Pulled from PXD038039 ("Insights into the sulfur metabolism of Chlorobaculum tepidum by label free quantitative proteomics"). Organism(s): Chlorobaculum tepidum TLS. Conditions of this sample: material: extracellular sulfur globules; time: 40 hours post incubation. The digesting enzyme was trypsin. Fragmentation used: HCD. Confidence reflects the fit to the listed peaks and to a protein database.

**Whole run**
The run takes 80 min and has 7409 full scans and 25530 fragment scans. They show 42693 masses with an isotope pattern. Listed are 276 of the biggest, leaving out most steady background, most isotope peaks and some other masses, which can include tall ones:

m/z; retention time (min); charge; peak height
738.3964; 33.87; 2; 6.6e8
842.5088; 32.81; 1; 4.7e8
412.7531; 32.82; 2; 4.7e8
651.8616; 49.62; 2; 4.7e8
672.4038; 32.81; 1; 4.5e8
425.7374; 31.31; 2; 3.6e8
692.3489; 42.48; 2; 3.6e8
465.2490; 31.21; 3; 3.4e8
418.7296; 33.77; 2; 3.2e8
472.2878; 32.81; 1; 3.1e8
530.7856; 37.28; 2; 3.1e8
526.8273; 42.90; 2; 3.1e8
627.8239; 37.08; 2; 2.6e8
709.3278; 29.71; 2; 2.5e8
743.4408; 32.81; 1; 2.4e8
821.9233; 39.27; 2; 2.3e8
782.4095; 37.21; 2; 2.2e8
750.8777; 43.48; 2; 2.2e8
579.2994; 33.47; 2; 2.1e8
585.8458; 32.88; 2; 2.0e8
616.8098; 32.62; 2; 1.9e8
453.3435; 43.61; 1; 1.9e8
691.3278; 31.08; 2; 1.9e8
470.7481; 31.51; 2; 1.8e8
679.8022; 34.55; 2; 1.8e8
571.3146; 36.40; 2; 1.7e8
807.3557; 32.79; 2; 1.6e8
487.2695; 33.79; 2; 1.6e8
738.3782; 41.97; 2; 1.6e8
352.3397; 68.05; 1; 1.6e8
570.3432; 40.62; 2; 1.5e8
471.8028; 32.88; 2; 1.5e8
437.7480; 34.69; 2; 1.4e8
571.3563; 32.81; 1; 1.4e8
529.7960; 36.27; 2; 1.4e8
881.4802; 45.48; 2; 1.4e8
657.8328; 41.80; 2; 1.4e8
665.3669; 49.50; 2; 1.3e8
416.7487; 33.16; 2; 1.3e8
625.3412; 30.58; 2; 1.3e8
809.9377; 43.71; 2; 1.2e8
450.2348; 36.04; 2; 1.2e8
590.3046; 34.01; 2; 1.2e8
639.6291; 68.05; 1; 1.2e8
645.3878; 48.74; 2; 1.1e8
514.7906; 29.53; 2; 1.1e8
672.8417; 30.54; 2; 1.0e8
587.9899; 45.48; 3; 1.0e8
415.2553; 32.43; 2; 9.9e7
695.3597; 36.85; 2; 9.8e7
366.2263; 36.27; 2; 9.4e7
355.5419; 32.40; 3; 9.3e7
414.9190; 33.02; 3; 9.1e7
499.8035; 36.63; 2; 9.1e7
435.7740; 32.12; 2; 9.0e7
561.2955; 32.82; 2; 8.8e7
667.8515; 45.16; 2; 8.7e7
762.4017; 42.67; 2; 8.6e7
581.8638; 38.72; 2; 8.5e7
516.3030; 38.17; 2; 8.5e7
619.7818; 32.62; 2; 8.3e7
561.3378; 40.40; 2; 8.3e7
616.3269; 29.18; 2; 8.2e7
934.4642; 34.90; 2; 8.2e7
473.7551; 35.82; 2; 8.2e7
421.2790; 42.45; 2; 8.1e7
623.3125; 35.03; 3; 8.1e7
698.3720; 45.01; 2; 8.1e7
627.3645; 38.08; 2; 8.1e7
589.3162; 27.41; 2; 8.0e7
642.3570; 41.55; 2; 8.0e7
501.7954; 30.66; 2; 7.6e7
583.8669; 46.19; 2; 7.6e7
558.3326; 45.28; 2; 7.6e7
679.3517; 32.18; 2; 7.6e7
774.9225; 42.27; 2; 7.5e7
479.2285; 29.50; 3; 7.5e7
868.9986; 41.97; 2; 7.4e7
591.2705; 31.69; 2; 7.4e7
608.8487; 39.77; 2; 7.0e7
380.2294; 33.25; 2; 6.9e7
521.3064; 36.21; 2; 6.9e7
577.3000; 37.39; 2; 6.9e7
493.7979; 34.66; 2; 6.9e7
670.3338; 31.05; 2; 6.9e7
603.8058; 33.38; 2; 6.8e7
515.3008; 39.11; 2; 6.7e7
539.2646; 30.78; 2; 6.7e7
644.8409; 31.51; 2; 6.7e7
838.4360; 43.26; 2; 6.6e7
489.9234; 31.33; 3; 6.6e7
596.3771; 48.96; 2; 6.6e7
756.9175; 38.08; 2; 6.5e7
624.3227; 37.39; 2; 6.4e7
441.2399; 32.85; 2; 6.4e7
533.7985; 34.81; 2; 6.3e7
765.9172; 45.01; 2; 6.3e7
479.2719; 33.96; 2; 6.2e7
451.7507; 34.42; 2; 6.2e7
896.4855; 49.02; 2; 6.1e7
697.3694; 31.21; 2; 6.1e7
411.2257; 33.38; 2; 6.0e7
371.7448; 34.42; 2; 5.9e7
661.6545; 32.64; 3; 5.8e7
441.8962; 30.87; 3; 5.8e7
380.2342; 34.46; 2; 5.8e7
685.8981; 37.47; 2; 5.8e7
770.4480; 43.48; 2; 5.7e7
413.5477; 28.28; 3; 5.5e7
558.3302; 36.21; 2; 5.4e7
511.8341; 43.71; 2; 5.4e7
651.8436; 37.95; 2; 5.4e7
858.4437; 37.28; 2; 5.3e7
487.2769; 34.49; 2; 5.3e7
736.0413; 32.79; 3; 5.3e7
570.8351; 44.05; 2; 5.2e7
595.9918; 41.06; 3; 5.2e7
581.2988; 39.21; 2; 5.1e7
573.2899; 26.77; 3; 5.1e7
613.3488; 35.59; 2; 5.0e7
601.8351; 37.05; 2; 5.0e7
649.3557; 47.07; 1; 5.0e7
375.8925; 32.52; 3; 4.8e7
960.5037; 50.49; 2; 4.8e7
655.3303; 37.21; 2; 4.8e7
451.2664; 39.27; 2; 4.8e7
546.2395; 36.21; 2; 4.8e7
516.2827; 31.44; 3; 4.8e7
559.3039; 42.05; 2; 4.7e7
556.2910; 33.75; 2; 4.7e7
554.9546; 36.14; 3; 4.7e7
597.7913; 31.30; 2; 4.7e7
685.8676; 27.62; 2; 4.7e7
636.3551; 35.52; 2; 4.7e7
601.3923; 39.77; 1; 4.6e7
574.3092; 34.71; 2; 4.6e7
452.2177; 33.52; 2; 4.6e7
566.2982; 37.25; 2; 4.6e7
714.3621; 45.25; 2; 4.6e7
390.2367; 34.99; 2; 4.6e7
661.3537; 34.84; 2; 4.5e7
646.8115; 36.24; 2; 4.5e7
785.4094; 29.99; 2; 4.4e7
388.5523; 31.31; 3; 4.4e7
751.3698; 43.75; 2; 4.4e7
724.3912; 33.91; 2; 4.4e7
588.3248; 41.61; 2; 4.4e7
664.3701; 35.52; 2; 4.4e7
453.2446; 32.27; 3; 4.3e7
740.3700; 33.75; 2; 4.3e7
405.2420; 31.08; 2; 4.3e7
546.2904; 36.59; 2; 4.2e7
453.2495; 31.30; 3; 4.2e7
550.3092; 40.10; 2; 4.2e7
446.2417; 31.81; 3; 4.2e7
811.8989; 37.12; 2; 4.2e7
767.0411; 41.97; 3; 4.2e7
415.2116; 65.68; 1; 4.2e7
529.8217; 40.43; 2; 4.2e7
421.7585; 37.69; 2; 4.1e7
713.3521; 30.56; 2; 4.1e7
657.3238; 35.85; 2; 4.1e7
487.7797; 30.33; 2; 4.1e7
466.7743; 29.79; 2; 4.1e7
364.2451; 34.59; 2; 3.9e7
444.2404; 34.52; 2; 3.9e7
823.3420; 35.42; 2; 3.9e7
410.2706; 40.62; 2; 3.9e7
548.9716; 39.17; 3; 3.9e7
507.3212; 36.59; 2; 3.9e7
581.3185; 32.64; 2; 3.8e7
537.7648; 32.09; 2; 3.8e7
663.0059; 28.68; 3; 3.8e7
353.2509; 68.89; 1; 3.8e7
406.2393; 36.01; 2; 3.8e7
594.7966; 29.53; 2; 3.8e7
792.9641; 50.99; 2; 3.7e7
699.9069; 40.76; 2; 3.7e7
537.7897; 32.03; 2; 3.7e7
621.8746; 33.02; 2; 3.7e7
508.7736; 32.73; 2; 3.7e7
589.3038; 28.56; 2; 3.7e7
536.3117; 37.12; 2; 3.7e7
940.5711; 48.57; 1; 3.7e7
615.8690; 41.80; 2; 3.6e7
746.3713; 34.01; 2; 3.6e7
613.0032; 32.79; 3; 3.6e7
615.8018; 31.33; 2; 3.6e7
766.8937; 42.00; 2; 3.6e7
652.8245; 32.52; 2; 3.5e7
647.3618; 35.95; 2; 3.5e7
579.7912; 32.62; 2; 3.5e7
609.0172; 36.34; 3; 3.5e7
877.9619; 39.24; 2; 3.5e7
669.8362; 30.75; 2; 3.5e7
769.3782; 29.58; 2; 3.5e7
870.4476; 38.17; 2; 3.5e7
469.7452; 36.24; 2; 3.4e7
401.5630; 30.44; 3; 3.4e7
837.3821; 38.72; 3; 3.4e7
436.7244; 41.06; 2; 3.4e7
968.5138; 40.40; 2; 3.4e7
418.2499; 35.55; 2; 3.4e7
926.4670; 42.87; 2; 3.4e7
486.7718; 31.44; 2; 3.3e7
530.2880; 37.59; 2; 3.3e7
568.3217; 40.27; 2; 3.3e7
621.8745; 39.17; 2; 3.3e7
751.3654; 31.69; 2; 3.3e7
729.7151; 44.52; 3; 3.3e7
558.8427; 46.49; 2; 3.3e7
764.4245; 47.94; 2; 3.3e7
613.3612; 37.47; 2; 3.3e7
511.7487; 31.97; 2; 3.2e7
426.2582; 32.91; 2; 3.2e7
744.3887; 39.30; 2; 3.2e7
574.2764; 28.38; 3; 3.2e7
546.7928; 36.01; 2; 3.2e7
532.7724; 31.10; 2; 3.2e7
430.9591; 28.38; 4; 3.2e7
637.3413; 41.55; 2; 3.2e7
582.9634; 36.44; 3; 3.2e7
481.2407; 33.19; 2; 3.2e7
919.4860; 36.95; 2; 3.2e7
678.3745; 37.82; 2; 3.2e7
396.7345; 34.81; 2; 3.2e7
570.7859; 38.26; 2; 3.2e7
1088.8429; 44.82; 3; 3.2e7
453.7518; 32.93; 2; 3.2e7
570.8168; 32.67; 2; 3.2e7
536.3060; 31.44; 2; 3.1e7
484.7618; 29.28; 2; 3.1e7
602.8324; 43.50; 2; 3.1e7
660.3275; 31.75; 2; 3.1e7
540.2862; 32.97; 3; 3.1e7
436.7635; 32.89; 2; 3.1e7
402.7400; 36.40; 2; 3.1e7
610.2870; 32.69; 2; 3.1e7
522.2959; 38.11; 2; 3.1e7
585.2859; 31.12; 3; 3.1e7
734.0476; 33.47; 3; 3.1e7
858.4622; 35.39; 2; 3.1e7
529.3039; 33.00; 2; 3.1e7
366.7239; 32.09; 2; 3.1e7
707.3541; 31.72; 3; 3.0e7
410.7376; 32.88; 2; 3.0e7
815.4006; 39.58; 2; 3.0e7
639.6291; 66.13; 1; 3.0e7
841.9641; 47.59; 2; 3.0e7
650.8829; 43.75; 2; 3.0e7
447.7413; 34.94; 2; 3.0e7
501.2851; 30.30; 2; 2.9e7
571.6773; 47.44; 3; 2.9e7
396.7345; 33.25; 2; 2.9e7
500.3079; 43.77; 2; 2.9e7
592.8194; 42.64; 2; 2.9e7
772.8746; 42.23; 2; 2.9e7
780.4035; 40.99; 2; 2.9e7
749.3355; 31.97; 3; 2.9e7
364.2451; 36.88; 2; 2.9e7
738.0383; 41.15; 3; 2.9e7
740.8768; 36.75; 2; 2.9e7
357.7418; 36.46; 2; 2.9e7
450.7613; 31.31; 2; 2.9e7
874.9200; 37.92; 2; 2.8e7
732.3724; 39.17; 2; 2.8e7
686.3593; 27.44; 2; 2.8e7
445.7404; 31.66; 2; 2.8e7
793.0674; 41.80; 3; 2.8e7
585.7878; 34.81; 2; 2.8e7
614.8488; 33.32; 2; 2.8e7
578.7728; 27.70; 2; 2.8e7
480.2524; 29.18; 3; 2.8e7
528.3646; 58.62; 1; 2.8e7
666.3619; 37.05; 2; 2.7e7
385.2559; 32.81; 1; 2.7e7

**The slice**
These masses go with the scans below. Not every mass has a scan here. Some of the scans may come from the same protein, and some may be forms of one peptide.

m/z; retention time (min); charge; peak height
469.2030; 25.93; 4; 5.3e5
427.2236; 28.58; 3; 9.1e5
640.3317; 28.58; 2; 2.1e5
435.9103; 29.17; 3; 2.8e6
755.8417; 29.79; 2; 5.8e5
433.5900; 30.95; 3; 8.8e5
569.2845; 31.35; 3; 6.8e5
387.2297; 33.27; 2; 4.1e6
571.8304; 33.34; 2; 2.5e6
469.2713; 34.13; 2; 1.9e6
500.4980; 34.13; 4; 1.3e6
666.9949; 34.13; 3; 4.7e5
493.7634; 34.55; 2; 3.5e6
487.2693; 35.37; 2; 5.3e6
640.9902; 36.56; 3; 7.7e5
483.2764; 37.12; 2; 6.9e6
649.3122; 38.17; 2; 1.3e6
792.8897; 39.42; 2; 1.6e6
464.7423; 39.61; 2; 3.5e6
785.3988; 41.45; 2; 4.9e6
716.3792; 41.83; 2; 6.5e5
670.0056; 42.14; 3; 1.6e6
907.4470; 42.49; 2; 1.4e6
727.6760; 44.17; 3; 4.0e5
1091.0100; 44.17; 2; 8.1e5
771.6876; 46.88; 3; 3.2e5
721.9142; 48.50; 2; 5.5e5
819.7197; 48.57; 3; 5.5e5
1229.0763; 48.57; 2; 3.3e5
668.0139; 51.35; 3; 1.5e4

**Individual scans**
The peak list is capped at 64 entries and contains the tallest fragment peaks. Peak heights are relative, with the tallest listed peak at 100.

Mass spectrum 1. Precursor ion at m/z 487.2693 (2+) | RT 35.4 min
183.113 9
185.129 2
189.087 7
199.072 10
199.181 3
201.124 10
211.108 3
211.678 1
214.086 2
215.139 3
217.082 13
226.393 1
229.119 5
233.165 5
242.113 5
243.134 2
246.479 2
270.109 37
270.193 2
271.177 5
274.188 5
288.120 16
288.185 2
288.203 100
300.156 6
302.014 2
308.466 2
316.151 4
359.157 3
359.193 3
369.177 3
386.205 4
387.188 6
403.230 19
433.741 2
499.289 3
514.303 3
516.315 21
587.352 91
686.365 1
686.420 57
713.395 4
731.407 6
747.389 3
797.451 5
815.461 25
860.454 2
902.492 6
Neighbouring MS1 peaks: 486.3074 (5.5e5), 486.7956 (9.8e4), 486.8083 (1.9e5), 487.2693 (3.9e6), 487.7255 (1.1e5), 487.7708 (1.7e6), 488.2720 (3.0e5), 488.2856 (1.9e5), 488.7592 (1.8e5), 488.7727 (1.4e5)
Sequence: ASEVALDLR (prob. 0.99)
Source protein: Bifunctional purine biosynthesis protein PurH (purH, Q8KFK6)
Matched peaks: 288.203 (y2), 403.230 (y3), 516.315 (y4), 587.352 (y5), 686.420 (y6), 815.461 (y7), 902.492 (y8), 288.120 (b3), 387.188 (b4), 270.193 (y2-H2O), 271.177 (y2-NH3), 386.205 (y3-NH3), 499.289 (y4-NH3), 797.451 (y7-H2O), 270.109 (b3-H2O), 369.177 (b4-H2O), 359.193 (a4), 185.129 (AL internal), 189.087 (SE-CO internal), 199.072 (SE-H2O internal), 201.124 (EV-CO internal), 211.108 (EV-H2O internal), 217.082 (SE internal), 229.119 (EV internal), 300.156 (EVA internal), 316.151 (SEV internal)

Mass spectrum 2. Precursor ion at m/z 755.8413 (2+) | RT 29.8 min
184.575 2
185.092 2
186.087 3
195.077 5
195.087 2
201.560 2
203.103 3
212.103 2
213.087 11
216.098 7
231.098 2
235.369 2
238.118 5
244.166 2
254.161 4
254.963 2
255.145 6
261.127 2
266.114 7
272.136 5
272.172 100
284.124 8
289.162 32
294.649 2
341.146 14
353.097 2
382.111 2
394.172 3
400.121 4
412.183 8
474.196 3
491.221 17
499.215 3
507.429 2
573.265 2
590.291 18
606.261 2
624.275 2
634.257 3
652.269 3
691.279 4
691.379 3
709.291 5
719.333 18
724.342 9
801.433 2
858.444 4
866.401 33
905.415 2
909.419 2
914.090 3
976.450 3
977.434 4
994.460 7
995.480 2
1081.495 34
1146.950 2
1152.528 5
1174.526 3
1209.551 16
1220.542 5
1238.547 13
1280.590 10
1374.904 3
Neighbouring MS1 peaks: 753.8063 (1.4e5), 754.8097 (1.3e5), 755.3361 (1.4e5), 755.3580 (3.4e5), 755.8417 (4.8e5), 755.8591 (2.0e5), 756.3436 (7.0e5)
Sequence: ETAGASQFEVSDNR (prob. 0.99)
Source protein: ThiH protein (thiH, Q8KEJ2)
Matched peaks: 289.162 (y2), 491.221 (y4), 590.291 (y5), 719.333 (y6), 866.401 (y7), 994.460 (y8), 1081.495 (y9), 1152.528 (y10), 1209.551 (y11), 1280.590 (y12), 231.098 (b2), 272.136 (y2-NH3), 474.196 (y4-NH3), 573.265 (y5-NH3), 976.450 (y8-H2O), 977.434 (y8-NH3), 213.087 (b2-H2O), 284.124 (b3-H2O), 341.146 (b4-H2O), 412.183 (b5-H2O), 499.215 (b6-H2O), 203.103 (a2), 216.098 (SQ internal)

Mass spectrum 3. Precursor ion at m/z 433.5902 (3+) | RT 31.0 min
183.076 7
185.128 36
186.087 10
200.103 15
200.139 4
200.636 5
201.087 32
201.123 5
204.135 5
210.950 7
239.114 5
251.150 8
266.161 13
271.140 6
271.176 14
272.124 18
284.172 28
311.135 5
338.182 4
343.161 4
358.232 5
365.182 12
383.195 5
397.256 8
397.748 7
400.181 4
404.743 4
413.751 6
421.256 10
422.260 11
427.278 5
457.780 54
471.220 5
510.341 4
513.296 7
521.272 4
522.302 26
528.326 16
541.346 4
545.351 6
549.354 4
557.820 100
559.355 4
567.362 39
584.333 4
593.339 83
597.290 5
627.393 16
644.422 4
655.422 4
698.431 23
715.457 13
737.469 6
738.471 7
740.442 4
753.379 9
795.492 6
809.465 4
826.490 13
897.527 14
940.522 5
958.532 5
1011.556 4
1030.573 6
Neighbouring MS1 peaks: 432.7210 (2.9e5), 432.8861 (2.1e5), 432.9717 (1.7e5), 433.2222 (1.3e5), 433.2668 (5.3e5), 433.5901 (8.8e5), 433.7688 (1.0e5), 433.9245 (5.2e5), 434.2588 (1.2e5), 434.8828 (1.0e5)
Sequence: LAAEAQAVTLRR (prob. 0.99)
Source protein: ThiH protein (thiH, Q8KEJ2)
Matched peaks: 545.351 (y4), 644.422 (y5), 715.457 (y6), 358.232 (y6(2+)), 422.260 (y7(2+)), 457.780 (y8(2+)), 522.302 (y9(2+)), 557.820 (y10(2+)), 593.339 (y11(2+)), 185.128 (b2), 427.278 (y3-NH3), 528.326 (y4-NH3), 627.393 (y5-NH3), 698.431 (y6-NH3), 826.490 (y7-NH3), 413.751 (y7-NH3(2+)), 897.527 (y8-NH3), 513.296 (y9-H2O(2+)), 584.333 (y11-H2O(2+)), 183.076 (AE-H2O internal), 200.103 (AQ internal), 201.087 (AE internal), 201.123 (VT internal), 271.140 (AQA internal), 272.124 (AAE internal), 343.161 (AAEA internal), 400.181 (AEAQ internal)

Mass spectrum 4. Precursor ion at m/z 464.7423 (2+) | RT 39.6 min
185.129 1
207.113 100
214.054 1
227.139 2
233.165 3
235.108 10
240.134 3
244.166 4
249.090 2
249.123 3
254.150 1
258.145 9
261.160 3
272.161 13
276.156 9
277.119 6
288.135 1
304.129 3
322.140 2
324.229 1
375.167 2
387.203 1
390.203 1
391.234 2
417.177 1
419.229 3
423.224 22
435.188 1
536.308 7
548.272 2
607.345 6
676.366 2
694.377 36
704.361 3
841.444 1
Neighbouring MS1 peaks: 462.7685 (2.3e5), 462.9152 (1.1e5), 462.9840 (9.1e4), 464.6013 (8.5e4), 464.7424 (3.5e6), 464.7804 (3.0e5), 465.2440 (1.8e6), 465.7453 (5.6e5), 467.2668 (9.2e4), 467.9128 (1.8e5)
Sequence: SFSAIFEK (prob. 0.99)
Source protein: Bifunctional purine biosynthesis protein PurH (purH, Q8KFK6)
Matched peaks: 276.156 (y2), 423.224 (y3), 536.308 (y4), 607.345 (y5), 694.377 (y6), 841.444 (y7), 235.108 (b2), 322.140 (b3), 258.145 (y2-H2O), 676.366 (y6-H2O), 304.129 (b3-H2O), 375.167 (b4-H2O), 207.113 (a2), 185.129 (AI internal), 233.165 (IF-CO internal), 249.123 (FE-CO internal), 254.150 (SAI-H2O internal), 261.160 (IF internal), 272.161 (SAI internal), 277.119 (FE internal), 390.203 (IFE internal), 419.229 (FSAI internal)

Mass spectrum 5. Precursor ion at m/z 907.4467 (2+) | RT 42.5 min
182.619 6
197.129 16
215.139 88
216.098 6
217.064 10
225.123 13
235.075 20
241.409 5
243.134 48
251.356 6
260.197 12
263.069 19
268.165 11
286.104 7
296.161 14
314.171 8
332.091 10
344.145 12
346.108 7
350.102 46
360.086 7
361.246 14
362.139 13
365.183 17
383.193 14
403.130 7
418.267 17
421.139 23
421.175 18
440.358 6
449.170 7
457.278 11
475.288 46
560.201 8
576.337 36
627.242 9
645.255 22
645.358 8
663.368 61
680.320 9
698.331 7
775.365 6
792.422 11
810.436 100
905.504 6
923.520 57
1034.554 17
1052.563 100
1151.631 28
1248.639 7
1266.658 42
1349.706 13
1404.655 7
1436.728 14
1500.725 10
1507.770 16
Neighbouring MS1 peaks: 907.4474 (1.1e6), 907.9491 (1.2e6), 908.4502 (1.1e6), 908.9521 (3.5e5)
Sequence: ELASM(+15.99)DVEIFSTGGTLK (prob. 0.99)
Source protein: Bifunctional purine biosynthesis protein PurH (purH, Q8KFK6)
Matched peaks: 260.197 (y2), 361.246 (y3), 418.267 (y4), 475.288 (y5), 576.337 (y6), 663.368 (y7), 810.436 (y8), 923.520 (y9), 1052.563 (y10), 1151.631 (y11), 1266.658 (y12), 1500.725 (y14), 243.134 (b2), 314.171 (b3), 457.278 (y5-H2O), 645.358 (y7-H2O), 792.422 (y8-H2O), 905.504 (y9-H2O), 1034.554 (y10-H2O), 1248.639 (y12-H2O), 1436.728 (y14-CH4SO), 1507.770 (y15-CH4SO), 225.123 (b2-H2O), 296.161 (b3-H2O), 383.193 (b4-H2O), 645.255 (b6-H2O), 215.139 (a2), 216.098 (TGG internal), 217.064 (SM(+15.99)-H2O internal), 235.075 (SM(+15.99) internal), 263.069 (M(+15.99)D internal), 332.091 (SM(+15.99)D-H2O internal), 344.145 (DVE internal), 350.102 (SM(+15.99)D internal), 362.139 (M(+15.99)DV internal), 421.139 (ASM(+15.99)D internal), 449.170 (SM(+15.99)DV internal)

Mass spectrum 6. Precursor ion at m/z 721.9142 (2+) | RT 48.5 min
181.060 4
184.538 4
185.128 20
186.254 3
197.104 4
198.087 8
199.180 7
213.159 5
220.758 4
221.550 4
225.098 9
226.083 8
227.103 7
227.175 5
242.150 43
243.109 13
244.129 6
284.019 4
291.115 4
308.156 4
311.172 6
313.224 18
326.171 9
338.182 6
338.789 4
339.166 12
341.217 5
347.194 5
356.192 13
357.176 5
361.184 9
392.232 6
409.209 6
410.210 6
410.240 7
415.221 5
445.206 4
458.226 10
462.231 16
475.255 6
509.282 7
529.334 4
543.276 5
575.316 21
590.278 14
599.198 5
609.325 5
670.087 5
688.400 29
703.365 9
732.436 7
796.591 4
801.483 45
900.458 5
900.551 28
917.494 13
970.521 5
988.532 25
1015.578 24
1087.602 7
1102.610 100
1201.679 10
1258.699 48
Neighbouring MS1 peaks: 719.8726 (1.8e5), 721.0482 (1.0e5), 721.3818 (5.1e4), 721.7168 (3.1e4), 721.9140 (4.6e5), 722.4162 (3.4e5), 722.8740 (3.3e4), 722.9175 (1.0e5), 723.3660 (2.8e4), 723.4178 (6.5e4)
Sequence: ALGVSDVLLLTGER (prob. 0.99)
Source protein: ThiH protein (thiH, Q8KEJ2)
Matched peaks: 361.184 (y3), 462.231 (y4), 575.316 (y5), 688.400 (y6), 801.483 (y7), 900.551 (y8), 1015.578 (y9), 1102.610 (y10), 1201.679 (y11), 1258.699 (y12), 185.128 (b2), 242.150 (b3), 341.217 (b4), 543.276 (b6), 445.206 (y4-NH3), 410.240 (b5-H2O), 313.224 (a4), 199.180 (LL-CO internal), 213.159 (VL internal), 227.175 (LL internal), 244.129 (GVS internal), 415.221 (SDVL internal)

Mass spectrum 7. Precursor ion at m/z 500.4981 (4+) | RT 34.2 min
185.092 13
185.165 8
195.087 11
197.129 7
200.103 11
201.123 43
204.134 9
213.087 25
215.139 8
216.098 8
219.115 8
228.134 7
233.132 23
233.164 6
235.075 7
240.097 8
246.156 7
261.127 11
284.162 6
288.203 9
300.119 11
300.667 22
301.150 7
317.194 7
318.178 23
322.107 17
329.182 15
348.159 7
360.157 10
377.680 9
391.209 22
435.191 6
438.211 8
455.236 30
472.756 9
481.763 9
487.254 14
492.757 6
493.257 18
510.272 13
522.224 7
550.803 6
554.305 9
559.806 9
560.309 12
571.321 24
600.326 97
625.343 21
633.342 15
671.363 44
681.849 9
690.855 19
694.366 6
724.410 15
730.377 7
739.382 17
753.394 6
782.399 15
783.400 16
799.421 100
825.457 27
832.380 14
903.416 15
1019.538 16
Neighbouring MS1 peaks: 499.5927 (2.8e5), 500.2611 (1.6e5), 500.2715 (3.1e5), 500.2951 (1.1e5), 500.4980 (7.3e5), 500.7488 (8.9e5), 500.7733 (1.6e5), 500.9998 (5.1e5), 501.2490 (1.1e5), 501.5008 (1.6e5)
Sequence: SSM(+15.99)ISPDFVGHTVAVHNGK (prob. 0.99)
Source protein: Small ribosomal subunit protein uS19 (rpsS, Q8KAH6)
Matched peaks: 204.134 (y2), 318.178 (y3), 455.236 (y4), 554.305 (y5), 625.343 (y6), 724.410 (y7), 825.457 (y8), 481.763 (y9(2+)), 1019.538 (y10), 510.272 (y10(2+)), 559.806 (y11(2+)), 633.342 (y12(2+)), 690.855 (y13(2+)), 739.382 (y14(2+)), 493.257 (y14(3+)), 322.107 (b3), 435.191 (b4), 522.224 (b5), 301.150 (y3-NH3), 438.211 (y4-NH3), 472.756 (y9-H2O(2+)), 550.803 (y11-H2O(2+)), 681.849 (y13-H2O(2+)), 730.377 (y14-H2O(2+)), 300.119 (SPD internal), 348.159 (SM(+15.99)I internal), 360.157 (PDF internal), 560.309 (y11(2+) 13C)
Apparently also in the isolation window: TVQAPWAAR/2 at m/z 500.27, with 201.123 (b2), 246.156 (y2), 317.194 (y3), 329.182 (b3), 600.326 (y5), 671.363 (y6), 799.421 (y7)

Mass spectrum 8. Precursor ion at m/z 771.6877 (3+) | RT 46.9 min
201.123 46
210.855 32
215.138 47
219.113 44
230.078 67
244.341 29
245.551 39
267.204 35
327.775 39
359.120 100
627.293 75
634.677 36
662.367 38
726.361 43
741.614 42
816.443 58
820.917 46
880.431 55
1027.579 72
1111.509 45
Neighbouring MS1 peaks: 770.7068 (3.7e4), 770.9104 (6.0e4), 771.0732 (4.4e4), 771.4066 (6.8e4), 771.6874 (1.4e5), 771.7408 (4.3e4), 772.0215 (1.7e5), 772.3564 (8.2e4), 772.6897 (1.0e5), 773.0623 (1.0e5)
Sequence: DNEVIEAADANNLAM(+15.99)VFTGM(+15.99)R (prob. 0.60); something else (prob. 0.40)
Source protein: Bifunctional purine biosynthesis protein PurH (purH, Q8KFK6), if the peptide is right
Matched peaks: 627.293 (y5), 726.361 (y6), 230.078 (b2), 359.120 (b3), 662.367 (y6-CH4SO), 880.431 (y8-CH4SO)

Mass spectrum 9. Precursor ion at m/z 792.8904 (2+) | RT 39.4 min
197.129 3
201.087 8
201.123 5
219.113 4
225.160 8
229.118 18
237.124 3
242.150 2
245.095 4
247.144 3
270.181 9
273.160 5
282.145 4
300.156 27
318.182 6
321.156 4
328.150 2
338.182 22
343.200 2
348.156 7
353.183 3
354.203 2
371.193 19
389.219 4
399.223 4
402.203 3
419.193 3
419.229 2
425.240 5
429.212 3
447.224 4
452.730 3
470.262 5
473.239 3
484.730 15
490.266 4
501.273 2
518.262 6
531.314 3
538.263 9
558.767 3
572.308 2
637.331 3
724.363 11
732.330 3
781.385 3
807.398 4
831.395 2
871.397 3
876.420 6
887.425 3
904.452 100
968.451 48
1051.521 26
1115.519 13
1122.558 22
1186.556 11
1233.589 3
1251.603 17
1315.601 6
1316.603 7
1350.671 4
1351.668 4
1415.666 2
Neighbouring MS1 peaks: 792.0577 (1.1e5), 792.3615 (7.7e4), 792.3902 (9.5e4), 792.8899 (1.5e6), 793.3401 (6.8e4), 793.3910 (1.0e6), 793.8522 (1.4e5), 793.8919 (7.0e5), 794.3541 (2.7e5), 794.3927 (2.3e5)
Sequence: VAVEAFPM(+15.99)SVAEYR (prob. 0.99)
Source protein: ThiH protein (thiH, Q8KEJ2)
Matched peaks: 338.182 (y2), 538.263 (y4), 637.331 (y5), 724.363 (y6), 871.397 (y7), 968.451 (y8), 484.730 (y8(2+)), 1115.519 (y9), 1186.556 (y10), 1315.601 (y11), 270.181 (b3), 399.223 (b4), 470.262 (b5), 321.156 (y2-NH3), 807.398 (y7-CH4SO), 904.452 (y8-CH4SO), 452.730 (y8-CH4SO(2+)), 1051.521 (y9-CH4SO), 1122.558 (y10-CH4SO), 1251.603 (y11-CH4SO), 1350.671 (y12-CH4SO), 282.145 (AVE-H2O internal), 300.156 (AVE internal), 348.156 (EAF internal), 371.193 (AVEA internal), 447.224 (VEAF internal), 1316.603 (y11 13C), 1351.668 (y12-CH4SO 13C)

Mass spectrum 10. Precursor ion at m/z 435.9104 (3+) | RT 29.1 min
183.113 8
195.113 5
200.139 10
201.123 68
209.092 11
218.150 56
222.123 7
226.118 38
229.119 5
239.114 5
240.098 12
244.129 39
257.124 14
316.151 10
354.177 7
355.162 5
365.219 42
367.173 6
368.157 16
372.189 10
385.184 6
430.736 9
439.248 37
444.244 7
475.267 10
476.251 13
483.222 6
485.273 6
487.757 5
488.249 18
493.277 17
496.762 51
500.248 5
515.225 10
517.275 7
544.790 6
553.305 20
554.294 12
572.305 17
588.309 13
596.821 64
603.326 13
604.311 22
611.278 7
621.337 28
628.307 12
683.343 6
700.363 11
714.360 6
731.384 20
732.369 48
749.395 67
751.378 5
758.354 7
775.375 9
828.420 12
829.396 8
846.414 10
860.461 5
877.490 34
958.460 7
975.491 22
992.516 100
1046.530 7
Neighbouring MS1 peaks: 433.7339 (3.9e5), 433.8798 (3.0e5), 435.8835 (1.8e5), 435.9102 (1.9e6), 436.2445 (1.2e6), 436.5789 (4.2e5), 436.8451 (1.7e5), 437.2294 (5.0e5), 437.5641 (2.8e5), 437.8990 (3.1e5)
Sequence: ISIDKQQQFAK (prob. 0.99)
Source protein: Pyruvate flavodoxin/ferrodoxin oxidoreductase (nifJ, Q8KC02)
Matched peaks: 218.150 (y2), 365.219 (y3), 183.113 (y3(2+)), 493.277 (y4), 621.337 (y5), 749.395 (y6), 877.490 (y7), 439.248 (y7(2+)), 992.516 (y8), 496.762 (y8(2+)), 553.305 (y9(2+)), 596.821 (y10(2+)), 201.123 (b2), 544.790 (b9(2+)), 200.139 (y2-H2O), 475.267 (y4-H2O), 476.251 (y4-NH3), 604.311 (y5-NH3), 732.369 (y6-NH3), 860.461 (y7-NH3), 430.736 (y7-NH3(2+)), 975.491 (y8-NH3), 487.757 (y8-H2O(2+)), 488.249 (y8-NH3(2+)), 588.309 (y10-NH3(2+)), 229.119 (ID internal), 244.129 (DK internal), 257.124 (QQ internal), 316.151 (SID internal), 372.189 (DKQ internal), 385.184 (QQQ internal), 444.244 (SIDK internal), 485.273 (IDKQ internal), 500.248 (DKQQ internal)

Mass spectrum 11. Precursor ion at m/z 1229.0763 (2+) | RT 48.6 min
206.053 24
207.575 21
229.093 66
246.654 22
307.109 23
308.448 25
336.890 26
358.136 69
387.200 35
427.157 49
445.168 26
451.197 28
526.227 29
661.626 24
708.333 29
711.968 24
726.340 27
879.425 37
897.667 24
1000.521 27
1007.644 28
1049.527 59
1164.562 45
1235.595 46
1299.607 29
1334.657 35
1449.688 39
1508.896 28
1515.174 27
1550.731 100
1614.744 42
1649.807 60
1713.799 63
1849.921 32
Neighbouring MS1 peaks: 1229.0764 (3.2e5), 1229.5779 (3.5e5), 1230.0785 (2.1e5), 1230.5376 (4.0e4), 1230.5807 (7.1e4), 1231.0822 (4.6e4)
Sequence: NNESVTVVTDVADYATVLDEM(+15.99)R (prob. 0.90)
Source protein: Bifunctional purine biosynthesis protein PurH (purH, Q8KFK6)
Matched peaks: 451.197 (y3), 879.425 (y7), 1614.744 (y14), 1713.799 (y15), 229.093 (b2), 358.136 (b3), 445.168 (b4), 387.200 (y3-CH4SO), 1049.527 (y9-CH4SO), 1235.595 (y11-CH4SO), 1334.657 (y12-CH4SO), 1449.688 (y13-CH4SO), 1550.731 (y14-CH4SO), 1649.807 (y15-CH4SO), 1849.921 (y17-CH4SO), 427.157 (b4-H2O), 526.227 (b5-H2O), 726.340 (b7-H2O)

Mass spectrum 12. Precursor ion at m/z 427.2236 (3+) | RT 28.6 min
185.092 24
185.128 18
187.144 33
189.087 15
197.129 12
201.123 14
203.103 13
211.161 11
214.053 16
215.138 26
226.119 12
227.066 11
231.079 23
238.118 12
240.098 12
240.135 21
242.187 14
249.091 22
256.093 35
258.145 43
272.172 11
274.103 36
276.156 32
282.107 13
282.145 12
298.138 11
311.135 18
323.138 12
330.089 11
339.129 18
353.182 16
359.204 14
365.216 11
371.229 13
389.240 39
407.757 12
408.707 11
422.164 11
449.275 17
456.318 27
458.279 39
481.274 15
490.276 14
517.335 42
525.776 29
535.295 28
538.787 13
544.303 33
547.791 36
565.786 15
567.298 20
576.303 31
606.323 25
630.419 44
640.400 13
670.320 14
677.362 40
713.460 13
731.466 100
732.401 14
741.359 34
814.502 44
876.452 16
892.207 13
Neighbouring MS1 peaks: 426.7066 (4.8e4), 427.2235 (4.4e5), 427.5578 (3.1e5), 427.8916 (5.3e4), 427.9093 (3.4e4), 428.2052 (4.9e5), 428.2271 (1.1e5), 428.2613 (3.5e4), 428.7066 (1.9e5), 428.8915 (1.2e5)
Sequence: GAGDTM(+15.99)TLKLEK (prob. 0.99)
Source protein: Bifunctional purine biosynthesis protein PurH (purH, Q8KFK6)
Matched peaks: 276.156 (y2), 389.240 (y3), 517.335 (y4), 630.419 (y5), 731.466 (y6), 490.276 (y8(2+)), 547.791 (y9(2+)), 576.303 (y10(2+)), 258.145 (y2-H2O), 371.229 (y3-H2O), 713.460 (y6-H2O), 814.502 (y7-CH4SO), 458.279 (y8-CH4SO(2+)), 481.274 (y8-H2O(2+)), 538.787 (y9-H2O(2+)), 544.303 (y10-CH4SO(2+)), 567.298 (y10-H2O(2+)), 256.093 (GDT-H2O internal), 274.103 (GDT internal), 456.318 (TLKL internal)

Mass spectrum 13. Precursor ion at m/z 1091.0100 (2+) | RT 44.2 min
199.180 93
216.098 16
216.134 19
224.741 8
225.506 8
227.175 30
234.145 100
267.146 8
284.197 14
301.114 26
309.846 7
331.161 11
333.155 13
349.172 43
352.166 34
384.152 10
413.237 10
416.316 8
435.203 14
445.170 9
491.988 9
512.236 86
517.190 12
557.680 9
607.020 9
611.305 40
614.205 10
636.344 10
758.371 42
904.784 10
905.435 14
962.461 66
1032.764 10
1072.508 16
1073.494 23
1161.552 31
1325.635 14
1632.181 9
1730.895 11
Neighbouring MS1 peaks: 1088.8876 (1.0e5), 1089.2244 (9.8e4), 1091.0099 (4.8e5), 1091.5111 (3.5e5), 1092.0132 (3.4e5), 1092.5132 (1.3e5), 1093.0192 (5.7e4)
Sequence: IIGENTDNYAQGFFVYDSK (prob. 0.99)
Source protein: Pyruvate flavodoxin/ferrodoxin oxidoreductase (nifJ, Q8KC02)
Matched peaks: 234.145 (y2), 349.172 (y3), 512.236 (y4), 611.305 (y5), 758.371 (y6), 905.435 (y7), 962.461 (y8), 1161.552 (y10), 227.175 (b2), 284.197 (b3), 413.237 (b4), 216.134 (y2-H2O), 331.161 (y3-H2O), 1072.508 (y9-H2O), 1073.494 (b10-H2O), 199.180 (a2), 216.098 (NT internal), 301.114 (GEN internal), 333.155 (QGF internal), 352.166 (GFF internal), 445.170 (NTDN internal)

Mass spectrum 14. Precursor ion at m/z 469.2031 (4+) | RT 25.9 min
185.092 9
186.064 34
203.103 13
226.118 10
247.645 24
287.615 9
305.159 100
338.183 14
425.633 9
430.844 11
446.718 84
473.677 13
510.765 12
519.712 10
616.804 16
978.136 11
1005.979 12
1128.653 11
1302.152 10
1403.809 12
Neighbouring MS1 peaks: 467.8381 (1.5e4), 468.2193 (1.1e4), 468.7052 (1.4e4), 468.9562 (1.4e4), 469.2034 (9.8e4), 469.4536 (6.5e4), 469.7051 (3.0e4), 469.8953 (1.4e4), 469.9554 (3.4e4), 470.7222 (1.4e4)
Sequence: no confident match

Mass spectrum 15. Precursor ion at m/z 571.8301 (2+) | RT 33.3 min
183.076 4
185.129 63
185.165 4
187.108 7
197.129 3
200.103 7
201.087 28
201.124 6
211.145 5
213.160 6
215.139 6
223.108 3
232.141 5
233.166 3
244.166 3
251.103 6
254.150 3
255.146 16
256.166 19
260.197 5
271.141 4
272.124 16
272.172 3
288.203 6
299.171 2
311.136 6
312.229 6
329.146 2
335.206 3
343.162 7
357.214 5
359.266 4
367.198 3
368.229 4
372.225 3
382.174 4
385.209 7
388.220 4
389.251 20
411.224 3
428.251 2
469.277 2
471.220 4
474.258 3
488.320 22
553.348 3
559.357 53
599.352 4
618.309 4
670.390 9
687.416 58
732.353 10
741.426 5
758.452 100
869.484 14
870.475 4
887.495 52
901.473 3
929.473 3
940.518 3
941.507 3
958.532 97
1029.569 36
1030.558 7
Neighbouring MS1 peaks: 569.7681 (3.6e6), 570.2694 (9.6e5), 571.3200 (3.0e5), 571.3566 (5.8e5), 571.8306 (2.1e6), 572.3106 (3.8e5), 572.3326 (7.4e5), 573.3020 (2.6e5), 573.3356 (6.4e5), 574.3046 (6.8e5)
Relative to scan 3, this peptide measures about 156.10 Da lighter. Shared peaks include scan 3's b2. Moved by the same mass: that scan's y4 to 389.251 (y3 here), y5 to 488.320 (y4 here), y6 to 559.357 (y5 here).
Sequence: LAAEAQAVTLR (prob. 0.99)
Source protein: ThiH protein (thiH, Q8KEJ2)
Matched peaks: 288.203 (y2), 389.251 (y3), 488.320 (y4), 559.357 (y5), 687.416 (y6), 758.452 (y7), 887.495 (y8), 958.532 (y9), 1029.569 (y10), 185.129 (b2), 256.166 (b3), 385.209 (b4), 372.225 (y3-NH3), 670.390 (y6-NH3), 335.206 (y6-H2O(2+)), 741.426 (y7-NH3), 869.484 (y8-H2O), 870.475 (y8-NH3), 940.518 (y9-H2O), 941.507 (y9-NH3), 367.198 (b4-H2O), 357.214 (a4), 183.076 (AE-H2O internal), 197.129 (TL-H2O internal), 200.103 (AQ internal), 201.087 (AE internal), 201.124 (VT internal), 215.139 (TL internal), 271.141 (AQA internal), 272.124 (AAE internal), 299.171 (QAV internal), 311.136 (EAQ-H2O internal), 329.146 (EAQ internal), 343.162 (AAEA internal)

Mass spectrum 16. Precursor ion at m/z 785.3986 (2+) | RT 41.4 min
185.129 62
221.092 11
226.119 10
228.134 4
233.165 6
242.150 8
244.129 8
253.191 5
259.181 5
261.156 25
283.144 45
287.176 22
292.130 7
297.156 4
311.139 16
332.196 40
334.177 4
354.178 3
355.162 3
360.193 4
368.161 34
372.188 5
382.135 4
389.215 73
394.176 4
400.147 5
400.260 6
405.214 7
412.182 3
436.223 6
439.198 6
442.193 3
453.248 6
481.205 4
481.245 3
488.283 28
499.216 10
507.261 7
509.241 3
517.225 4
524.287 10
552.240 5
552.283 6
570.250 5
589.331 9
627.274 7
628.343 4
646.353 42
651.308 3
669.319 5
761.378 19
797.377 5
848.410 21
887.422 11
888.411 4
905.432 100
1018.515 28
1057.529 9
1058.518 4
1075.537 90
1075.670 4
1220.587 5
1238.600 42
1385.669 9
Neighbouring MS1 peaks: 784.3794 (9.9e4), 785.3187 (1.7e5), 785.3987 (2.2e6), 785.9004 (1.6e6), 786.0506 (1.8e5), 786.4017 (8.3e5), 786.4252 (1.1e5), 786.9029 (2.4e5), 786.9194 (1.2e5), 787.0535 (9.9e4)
Sequence: ALFYGLGSDGTVGANK (prob. 0.99)
Source protein: Pyruvate flavodoxin/ferrodoxin oxidoreductase (nifJ, Q8KC02)
Matched peaks: 261.156 (y2), 389.215 (y4), 488.283 (y5), 589.331 (y6), 646.353 (y7), 761.378 (y8), 848.410 (y9), 905.432 (y10), 1018.515 (y11), 1075.537 (y12), 1385.669 (y14), 185.129 (b2), 332.196 (b3), 552.283 (b5), 1238.600 (b13), 244.129 (y2-NH3), 372.188 (y4-NH3), 628.343 (y7-H2O), 887.422 (y10-H2O), 888.411 (y10-NH3), 1057.529 (y12-H2O), 1058.518 (y12-NH3), 1220.587 (b13-H2O), 524.287 (a5), 221.092 (YG internal), 228.134 (GLG internal), 283.144 (FY-CO internal), 311.139 (FY internal), 334.177 (YGL internal), 368.161 (FYG internal), 481.245 (LFYG internal)

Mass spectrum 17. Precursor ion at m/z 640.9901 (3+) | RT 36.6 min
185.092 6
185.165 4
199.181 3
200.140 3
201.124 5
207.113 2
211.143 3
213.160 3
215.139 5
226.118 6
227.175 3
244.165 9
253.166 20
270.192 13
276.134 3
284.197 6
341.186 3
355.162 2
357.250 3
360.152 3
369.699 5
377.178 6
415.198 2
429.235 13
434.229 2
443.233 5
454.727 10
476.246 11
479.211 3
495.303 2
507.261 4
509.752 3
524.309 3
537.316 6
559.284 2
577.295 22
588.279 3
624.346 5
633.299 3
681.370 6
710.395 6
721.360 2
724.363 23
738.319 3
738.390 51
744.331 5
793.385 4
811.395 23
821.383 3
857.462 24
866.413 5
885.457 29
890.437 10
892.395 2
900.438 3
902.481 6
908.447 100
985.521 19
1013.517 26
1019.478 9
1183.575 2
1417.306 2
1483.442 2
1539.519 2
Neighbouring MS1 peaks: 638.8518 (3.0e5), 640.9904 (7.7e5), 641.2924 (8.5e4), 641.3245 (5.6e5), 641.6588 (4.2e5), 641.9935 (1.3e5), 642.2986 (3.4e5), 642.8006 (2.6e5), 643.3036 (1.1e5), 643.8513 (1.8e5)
Sequence: IRPQEGGFQPSFTVSDR (prob. 0.99)
Source protein: ThiH protein (thiH, Q8KEJ2)
Matched peaks: 377.178 (y3), 476.246 (y4), 577.295 (y5), 724.363 (y6), 811.395 (y7), 908.447 (y8), 454.727 (y8(2+)), 1183.575 (y10), 270.192 (b2), 495.303 (b4), 624.346 (b5), 681.370 (b6), 341.186 (b6(2+)), 738.390 (b7), 369.699 (b7(2+)), 885.457 (b8), 443.233 (b8(2+)), 1013.517 (b9), 507.261 (b9(2+)), 360.152 (y3-NH3), 559.284 (y5-H2O), 793.385 (y7-H2O), 890.437 (y8-H2O), 1019.478 (y9-NH3), 509.752 (y9-H2O(2+)), 253.166 (b2-NH3), 721.360 (b7-NH3), 434.229 (b8-H2O(2+)), 710.395 (a7), 857.462 (a8), 985.521 (a9), 185.092 (PS internal), 201.124 (TV internal), 226.118 (PQ internal), 276.134 (FQ internal), 355.162 (PQE internal)

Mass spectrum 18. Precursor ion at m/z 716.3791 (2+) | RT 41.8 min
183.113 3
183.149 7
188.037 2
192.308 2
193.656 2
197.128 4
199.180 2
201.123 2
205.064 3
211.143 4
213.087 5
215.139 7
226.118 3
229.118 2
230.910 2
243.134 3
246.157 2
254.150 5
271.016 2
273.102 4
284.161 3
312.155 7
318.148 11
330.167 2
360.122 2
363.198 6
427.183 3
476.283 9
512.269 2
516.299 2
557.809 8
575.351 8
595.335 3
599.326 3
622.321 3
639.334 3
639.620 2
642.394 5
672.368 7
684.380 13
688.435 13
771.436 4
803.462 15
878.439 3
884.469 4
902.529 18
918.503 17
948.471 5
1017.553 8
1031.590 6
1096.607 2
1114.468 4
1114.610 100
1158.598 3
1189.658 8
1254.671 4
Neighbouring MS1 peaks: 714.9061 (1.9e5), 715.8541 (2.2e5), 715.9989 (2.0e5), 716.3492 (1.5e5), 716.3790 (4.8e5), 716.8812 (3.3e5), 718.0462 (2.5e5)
Sequence: IGM(+15.99)PDVDLVLSTR (prob. 0.99)
Source protein: ThiH protein (thiH, Q8KEJ2)
Matched peaks: 363.198 (y3), 476.283 (y4), 575.351 (y5), 688.435 (y6), 803.462 (y7), 902.529 (y8), 1017.553 (y9), 1114.610 (y10), 557.809 (y10(2+)), 318.148 (b3), 1096.607 (y10-H2O), 622.321 (y11-H2O(2+)), 1254.671 (y12-CH4SO), 254.150 (b3-CH4SO), 684.380 (precursor-CH4SO(2+)), 183.113 (LS-H2O internal), 201.123 (LS internal), 205.064 (GM(+15.99) internal), 213.087 (PD internal), 229.118 (DL internal), 312.155 (PDV internal), 360.122 (M(+15.99)PD internal), 427.183 (PDVD internal), 639.334 (PDVDLV internal)

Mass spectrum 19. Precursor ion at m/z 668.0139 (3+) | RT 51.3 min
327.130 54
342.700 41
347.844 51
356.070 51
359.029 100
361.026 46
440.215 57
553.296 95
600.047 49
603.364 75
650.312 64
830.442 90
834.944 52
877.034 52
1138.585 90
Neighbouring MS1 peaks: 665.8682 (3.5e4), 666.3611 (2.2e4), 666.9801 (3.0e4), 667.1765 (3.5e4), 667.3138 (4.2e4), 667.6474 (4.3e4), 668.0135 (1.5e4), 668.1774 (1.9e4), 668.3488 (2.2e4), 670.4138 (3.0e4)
Sequence: (-17.03)-QGGTLLINSAYAPDVVWSK (prob. 0.60); something else (prob. 0.40)
Source protein: Pyruvate flavodoxin/ferrodoxin oxidoreductase (nifJ, Q8KC02), if the peptide is right
Matched peaks: 830.442 (y7), 327.130 (b4), 440.215 (b5), 553.296 (b6)

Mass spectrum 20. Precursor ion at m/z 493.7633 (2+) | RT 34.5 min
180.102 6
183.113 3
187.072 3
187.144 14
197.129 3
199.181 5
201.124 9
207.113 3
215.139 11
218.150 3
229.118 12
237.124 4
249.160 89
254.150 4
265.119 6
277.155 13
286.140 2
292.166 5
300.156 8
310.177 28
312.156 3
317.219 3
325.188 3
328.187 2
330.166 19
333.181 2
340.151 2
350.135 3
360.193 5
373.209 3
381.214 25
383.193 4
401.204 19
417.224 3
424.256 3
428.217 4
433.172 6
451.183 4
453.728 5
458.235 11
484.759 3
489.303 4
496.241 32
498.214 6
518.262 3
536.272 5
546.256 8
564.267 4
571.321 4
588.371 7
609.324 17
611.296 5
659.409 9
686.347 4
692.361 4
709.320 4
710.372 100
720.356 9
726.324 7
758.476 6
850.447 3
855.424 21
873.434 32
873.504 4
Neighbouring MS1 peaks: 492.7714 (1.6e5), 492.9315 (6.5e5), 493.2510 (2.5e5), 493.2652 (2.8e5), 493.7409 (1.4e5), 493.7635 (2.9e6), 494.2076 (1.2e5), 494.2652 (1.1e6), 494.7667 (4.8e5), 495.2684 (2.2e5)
Sequence: LYTIDAYK (prob. 0.99)
Source protein: Pyruvate flavodoxin/ferrodoxin oxidoreductase (nifJ, Q8KC02)
Matched peaks: 310.177 (y2), 381.214 (y3), 496.241 (y4), 609.324 (y5), 710.372 (y6), 873.434 (y7), 277.155 (b2), 292.166 (y2-H2O), 692.361 (y6-H2O), 855.424 (y7-H2O), 428.217 (y7-H2O(2+)), 360.193 (b3-H2O), 249.160 (a2), 484.759 (precursor-H2O(2+)), 187.072 (DA internal), 187.144 (TI-CO internal), 197.129 (TI-H2O internal), 215.139 (TI internal), 237.124 (YT-CO internal), 265.119 (YT internal), 300.156 (IDA internal), 312.156 (TID-H2O internal), 330.166 (TID internal), 350.135 (DAY internal), 401.204 (TIDA internal)
Apparently also in the isolation window: IDVAVATVAK/2 at m/z 493.80, with 218.150 (y2), 229.118 (b2), 317.219 (y3), 328.187 (b3), 489.303 (y5), 588.371 (y6), 659.409 (y7), 758.476 (y8), 873.504 (y9)

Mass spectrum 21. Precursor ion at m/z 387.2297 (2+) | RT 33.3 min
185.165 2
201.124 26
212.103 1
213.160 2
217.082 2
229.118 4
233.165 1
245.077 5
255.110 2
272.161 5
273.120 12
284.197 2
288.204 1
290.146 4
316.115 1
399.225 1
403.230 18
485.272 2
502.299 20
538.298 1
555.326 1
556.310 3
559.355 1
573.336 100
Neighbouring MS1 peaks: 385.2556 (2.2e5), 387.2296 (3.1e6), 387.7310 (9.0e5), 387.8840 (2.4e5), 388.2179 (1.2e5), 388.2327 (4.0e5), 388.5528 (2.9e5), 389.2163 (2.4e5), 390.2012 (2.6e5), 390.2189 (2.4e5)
Sequence: SIAVLDR (prob. 0.99)
Source protein: Pyruvate flavodoxin/ferrodoxin oxidoreductase (nifJ, Q8KC02)
Matched peaks: 290.146 (y2), 403.230 (y3), 502.299 (y4), 573.336 (y5), 201.124 (b2), 272.161 (b3), 273.120 (y2-NH3), 485.272 (y4-NH3), 555.326 (y5-H2O), 556.310 (y5-NH3), 185.165 (VL-CO internal), 213.160 (VL internal), 229.118 (LD internal), 284.197 (IAV internal), 399.225 (AVLD internal)

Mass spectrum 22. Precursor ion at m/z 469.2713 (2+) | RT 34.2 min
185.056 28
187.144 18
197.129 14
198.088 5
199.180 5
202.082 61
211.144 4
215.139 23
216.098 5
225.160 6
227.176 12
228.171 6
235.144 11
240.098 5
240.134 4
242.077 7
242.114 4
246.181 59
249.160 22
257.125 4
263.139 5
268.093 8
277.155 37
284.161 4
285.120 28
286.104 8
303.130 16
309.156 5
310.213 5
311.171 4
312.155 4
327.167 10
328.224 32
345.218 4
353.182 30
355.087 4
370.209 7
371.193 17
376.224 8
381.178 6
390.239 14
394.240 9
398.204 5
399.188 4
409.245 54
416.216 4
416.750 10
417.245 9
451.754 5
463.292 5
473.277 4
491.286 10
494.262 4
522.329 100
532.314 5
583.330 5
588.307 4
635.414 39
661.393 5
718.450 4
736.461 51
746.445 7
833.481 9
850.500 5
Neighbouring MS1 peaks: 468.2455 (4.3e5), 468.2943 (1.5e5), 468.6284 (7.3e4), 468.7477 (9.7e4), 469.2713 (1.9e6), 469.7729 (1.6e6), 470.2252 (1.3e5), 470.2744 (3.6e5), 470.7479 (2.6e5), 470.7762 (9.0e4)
Sequence: SNTILYVK (prob. 0.99)
Source protein: Bifunctional purine biosynthesis protein PurH (purH, Q8KFK6)
Matched peaks: 246.181 (y2), 409.245 (y3), 522.329 (y4), 635.414 (y5), 736.461 (y6), 850.500 (y7), 202.082 (b2), 303.130 (b3), 416.216 (b4), 228.171 (y2-H2O), 718.450 (y6-H2O), 833.481 (y7-NH3), 416.750 (y7-H2O(2+)), 417.245 (y7-NH3(2+)), 185.056 (b2-NH3), 285.120 (b3-H2O), 286.104 (b3-NH3), 398.204 (b4-H2O), 399.188 (b4-NH3), 187.144 (TI-CO internal), 197.129 (TI-H2O internal), 198.088 (NT-H2O internal), 199.180 (IL-CO internal), 215.139 (TI internal), 216.098 (NT internal), 227.176 (IL internal), 235.144 (YV-CO internal), 249.160 (LY-CO internal), 263.139 (YV internal), 277.155 (LY internal), 310.213 (TIL-H2O internal), 328.224 (TIL internal), 376.224 (LYV internal), 390.239 (ILY internal), 491.286 (TILY internal)

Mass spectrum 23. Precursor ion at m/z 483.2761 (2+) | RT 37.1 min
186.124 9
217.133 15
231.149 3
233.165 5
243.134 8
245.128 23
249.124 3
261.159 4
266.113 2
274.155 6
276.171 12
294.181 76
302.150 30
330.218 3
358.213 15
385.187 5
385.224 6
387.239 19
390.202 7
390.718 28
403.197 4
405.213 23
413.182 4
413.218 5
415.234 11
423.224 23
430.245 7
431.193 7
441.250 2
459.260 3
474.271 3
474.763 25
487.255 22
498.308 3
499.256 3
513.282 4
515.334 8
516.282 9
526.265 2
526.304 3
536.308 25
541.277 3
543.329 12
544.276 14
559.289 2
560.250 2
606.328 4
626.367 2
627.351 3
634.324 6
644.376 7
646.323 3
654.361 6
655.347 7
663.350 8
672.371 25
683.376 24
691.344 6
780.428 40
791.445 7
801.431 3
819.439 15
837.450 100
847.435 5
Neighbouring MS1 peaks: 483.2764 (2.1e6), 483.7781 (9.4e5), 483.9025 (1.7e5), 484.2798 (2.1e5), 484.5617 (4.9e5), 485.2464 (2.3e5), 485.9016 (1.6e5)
Sequence: KGPFIEFK (prob. 0.99)
Source protein: Small ribosomal subunit protein uS19 (rpsS, Q8KAH6)
Matched peaks: 294.181 (y2), 423.224 (y3), 536.308 (y4), 683.376 (y5), 780.428 (y6), 390.718 (y6(2+)), 837.450 (y7), 186.124 (b2), 430.245 (b4), 543.329 (b5), 672.371 (b6), 819.439 (b7), 276.171 (y2-H2O), 405.213 (y3-H2O), 413.218 (b4-NH3), 526.304 (b5-NH3), 654.361 (b6-H2O), 655.347 (b6-NH3), 801.431 (b7-H2O), 515.334 (a5), 644.376 (a6), 791.445 (a7), 474.271 (precursor-H2O(2+)), 474.763 (precursor-NH3(2+)), 217.133 (PF-CO internal), 233.165 (FI-CO internal), 243.134 (IE internal), 245.128 (PF internal), 261.159 (FI internal), 302.150 (GPF internal), 358.213 (PFI internal), 390.202 (FIE internal), 415.234 (GPFI internal), 487.255 (PFIE internal), 634.324 (PFIEF internal)

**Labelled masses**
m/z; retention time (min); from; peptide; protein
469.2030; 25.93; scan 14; unlabelled; -
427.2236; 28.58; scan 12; GAGDTM(+15.99)TLKLEK; purH
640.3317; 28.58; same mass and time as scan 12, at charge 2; GAGDTM(+15.99)TLKLEK; purH
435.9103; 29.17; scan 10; ISIDKQQQFAK; nifJ
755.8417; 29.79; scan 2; ETAGASQFEVSDNR; thiH
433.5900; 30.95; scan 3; LAAEAQAVTLRR; thiH
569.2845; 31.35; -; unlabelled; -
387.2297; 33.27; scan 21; SIAVLDR; nifJ
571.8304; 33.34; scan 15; LAAEAQAVTLR; thiH
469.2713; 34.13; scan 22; SNTILYVK; purH
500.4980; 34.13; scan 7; SSM(+15.99)ISPDFVGHTVAVHNGK; rpsS
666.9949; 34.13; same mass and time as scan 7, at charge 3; SSM(+15.99)ISPDFVGHTVAVHNGK; rpsS
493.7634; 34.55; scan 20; LYTIDAYK; nifJ
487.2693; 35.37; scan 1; ASEVALDLR; purH
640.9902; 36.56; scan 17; IRPQEGGFQPSFTVSDR; thiH
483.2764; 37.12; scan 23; KGPFIEFK; rpsS
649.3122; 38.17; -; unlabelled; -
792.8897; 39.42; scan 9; VAVEAFPM(+15.99)SVAEYR; thiH
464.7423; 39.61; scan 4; SFSAIFEK; purH
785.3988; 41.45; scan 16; ALFYGLGSDGTVGANK; nifJ
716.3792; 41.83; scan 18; IGM(+15.99)PDVDLVLSTR; thiH
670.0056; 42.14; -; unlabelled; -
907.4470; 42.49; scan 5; ELASM(+15.99)DVEIFSTGGTLK; purH
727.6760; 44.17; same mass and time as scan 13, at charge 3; IIGENTDNYAQGFFVYDSK; nifJ
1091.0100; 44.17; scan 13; IIGENTDNYAQGFFVYDSK; nifJ
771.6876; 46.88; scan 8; DNEVIEAADANNLAM(+15.99)VFTGM(+15.99)R (uncertain); purH, if the peptide is right
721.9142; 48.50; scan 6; ALGVSDVLLLTGER; thiH
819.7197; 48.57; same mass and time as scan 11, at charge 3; NNESVTVVTDVADYATVLDEM(+15.99)R; purH
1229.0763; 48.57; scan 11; NNESVTVVTDVADYATVLDEM(+15.99)R; purH
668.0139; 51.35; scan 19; (-17.03)-QGGTLLINSAYAPDVVWSK (uncertain); nifJ, if the peptide is right

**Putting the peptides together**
- Scans 1, 4, 5, 11, 12 and 22: 6 peptides of Bifunctional purine biosynthesis protein PurH (purH, Q8KFK6). These scans cover residues 25-41, 141-162, 203-214, 241-248, 423-430 and 455-463 of its 523 residues. Scan 8 may belong here too.
- Scans 2, 3, 6, 9, 15, 17 and 18: 7 peptides of ThiH protein (thiH, Q8KEJ2). These scans cover residues 32-43, 94-107, 130-143, 236-252, 263-275 and 307-320 of its 355 residues.
- Scans 7 and 23: 2 peptides of Small ribosomal subunit protein uS19 (rpsS, Q8KAH6). These scans cover residues 7-14 and 37-55 of its 98 residues.
- Scans 10, 13, 16, 20 and 21: 5 peptides of Pyruvate flavodoxin/ferrodoxin oxidoreductase (nifJ, Q8KC02). These scans cover residues 323-329, 425-440, 445-463, 545-552 and 893-903 of its 1185 residues. Scan 19 may belong here too.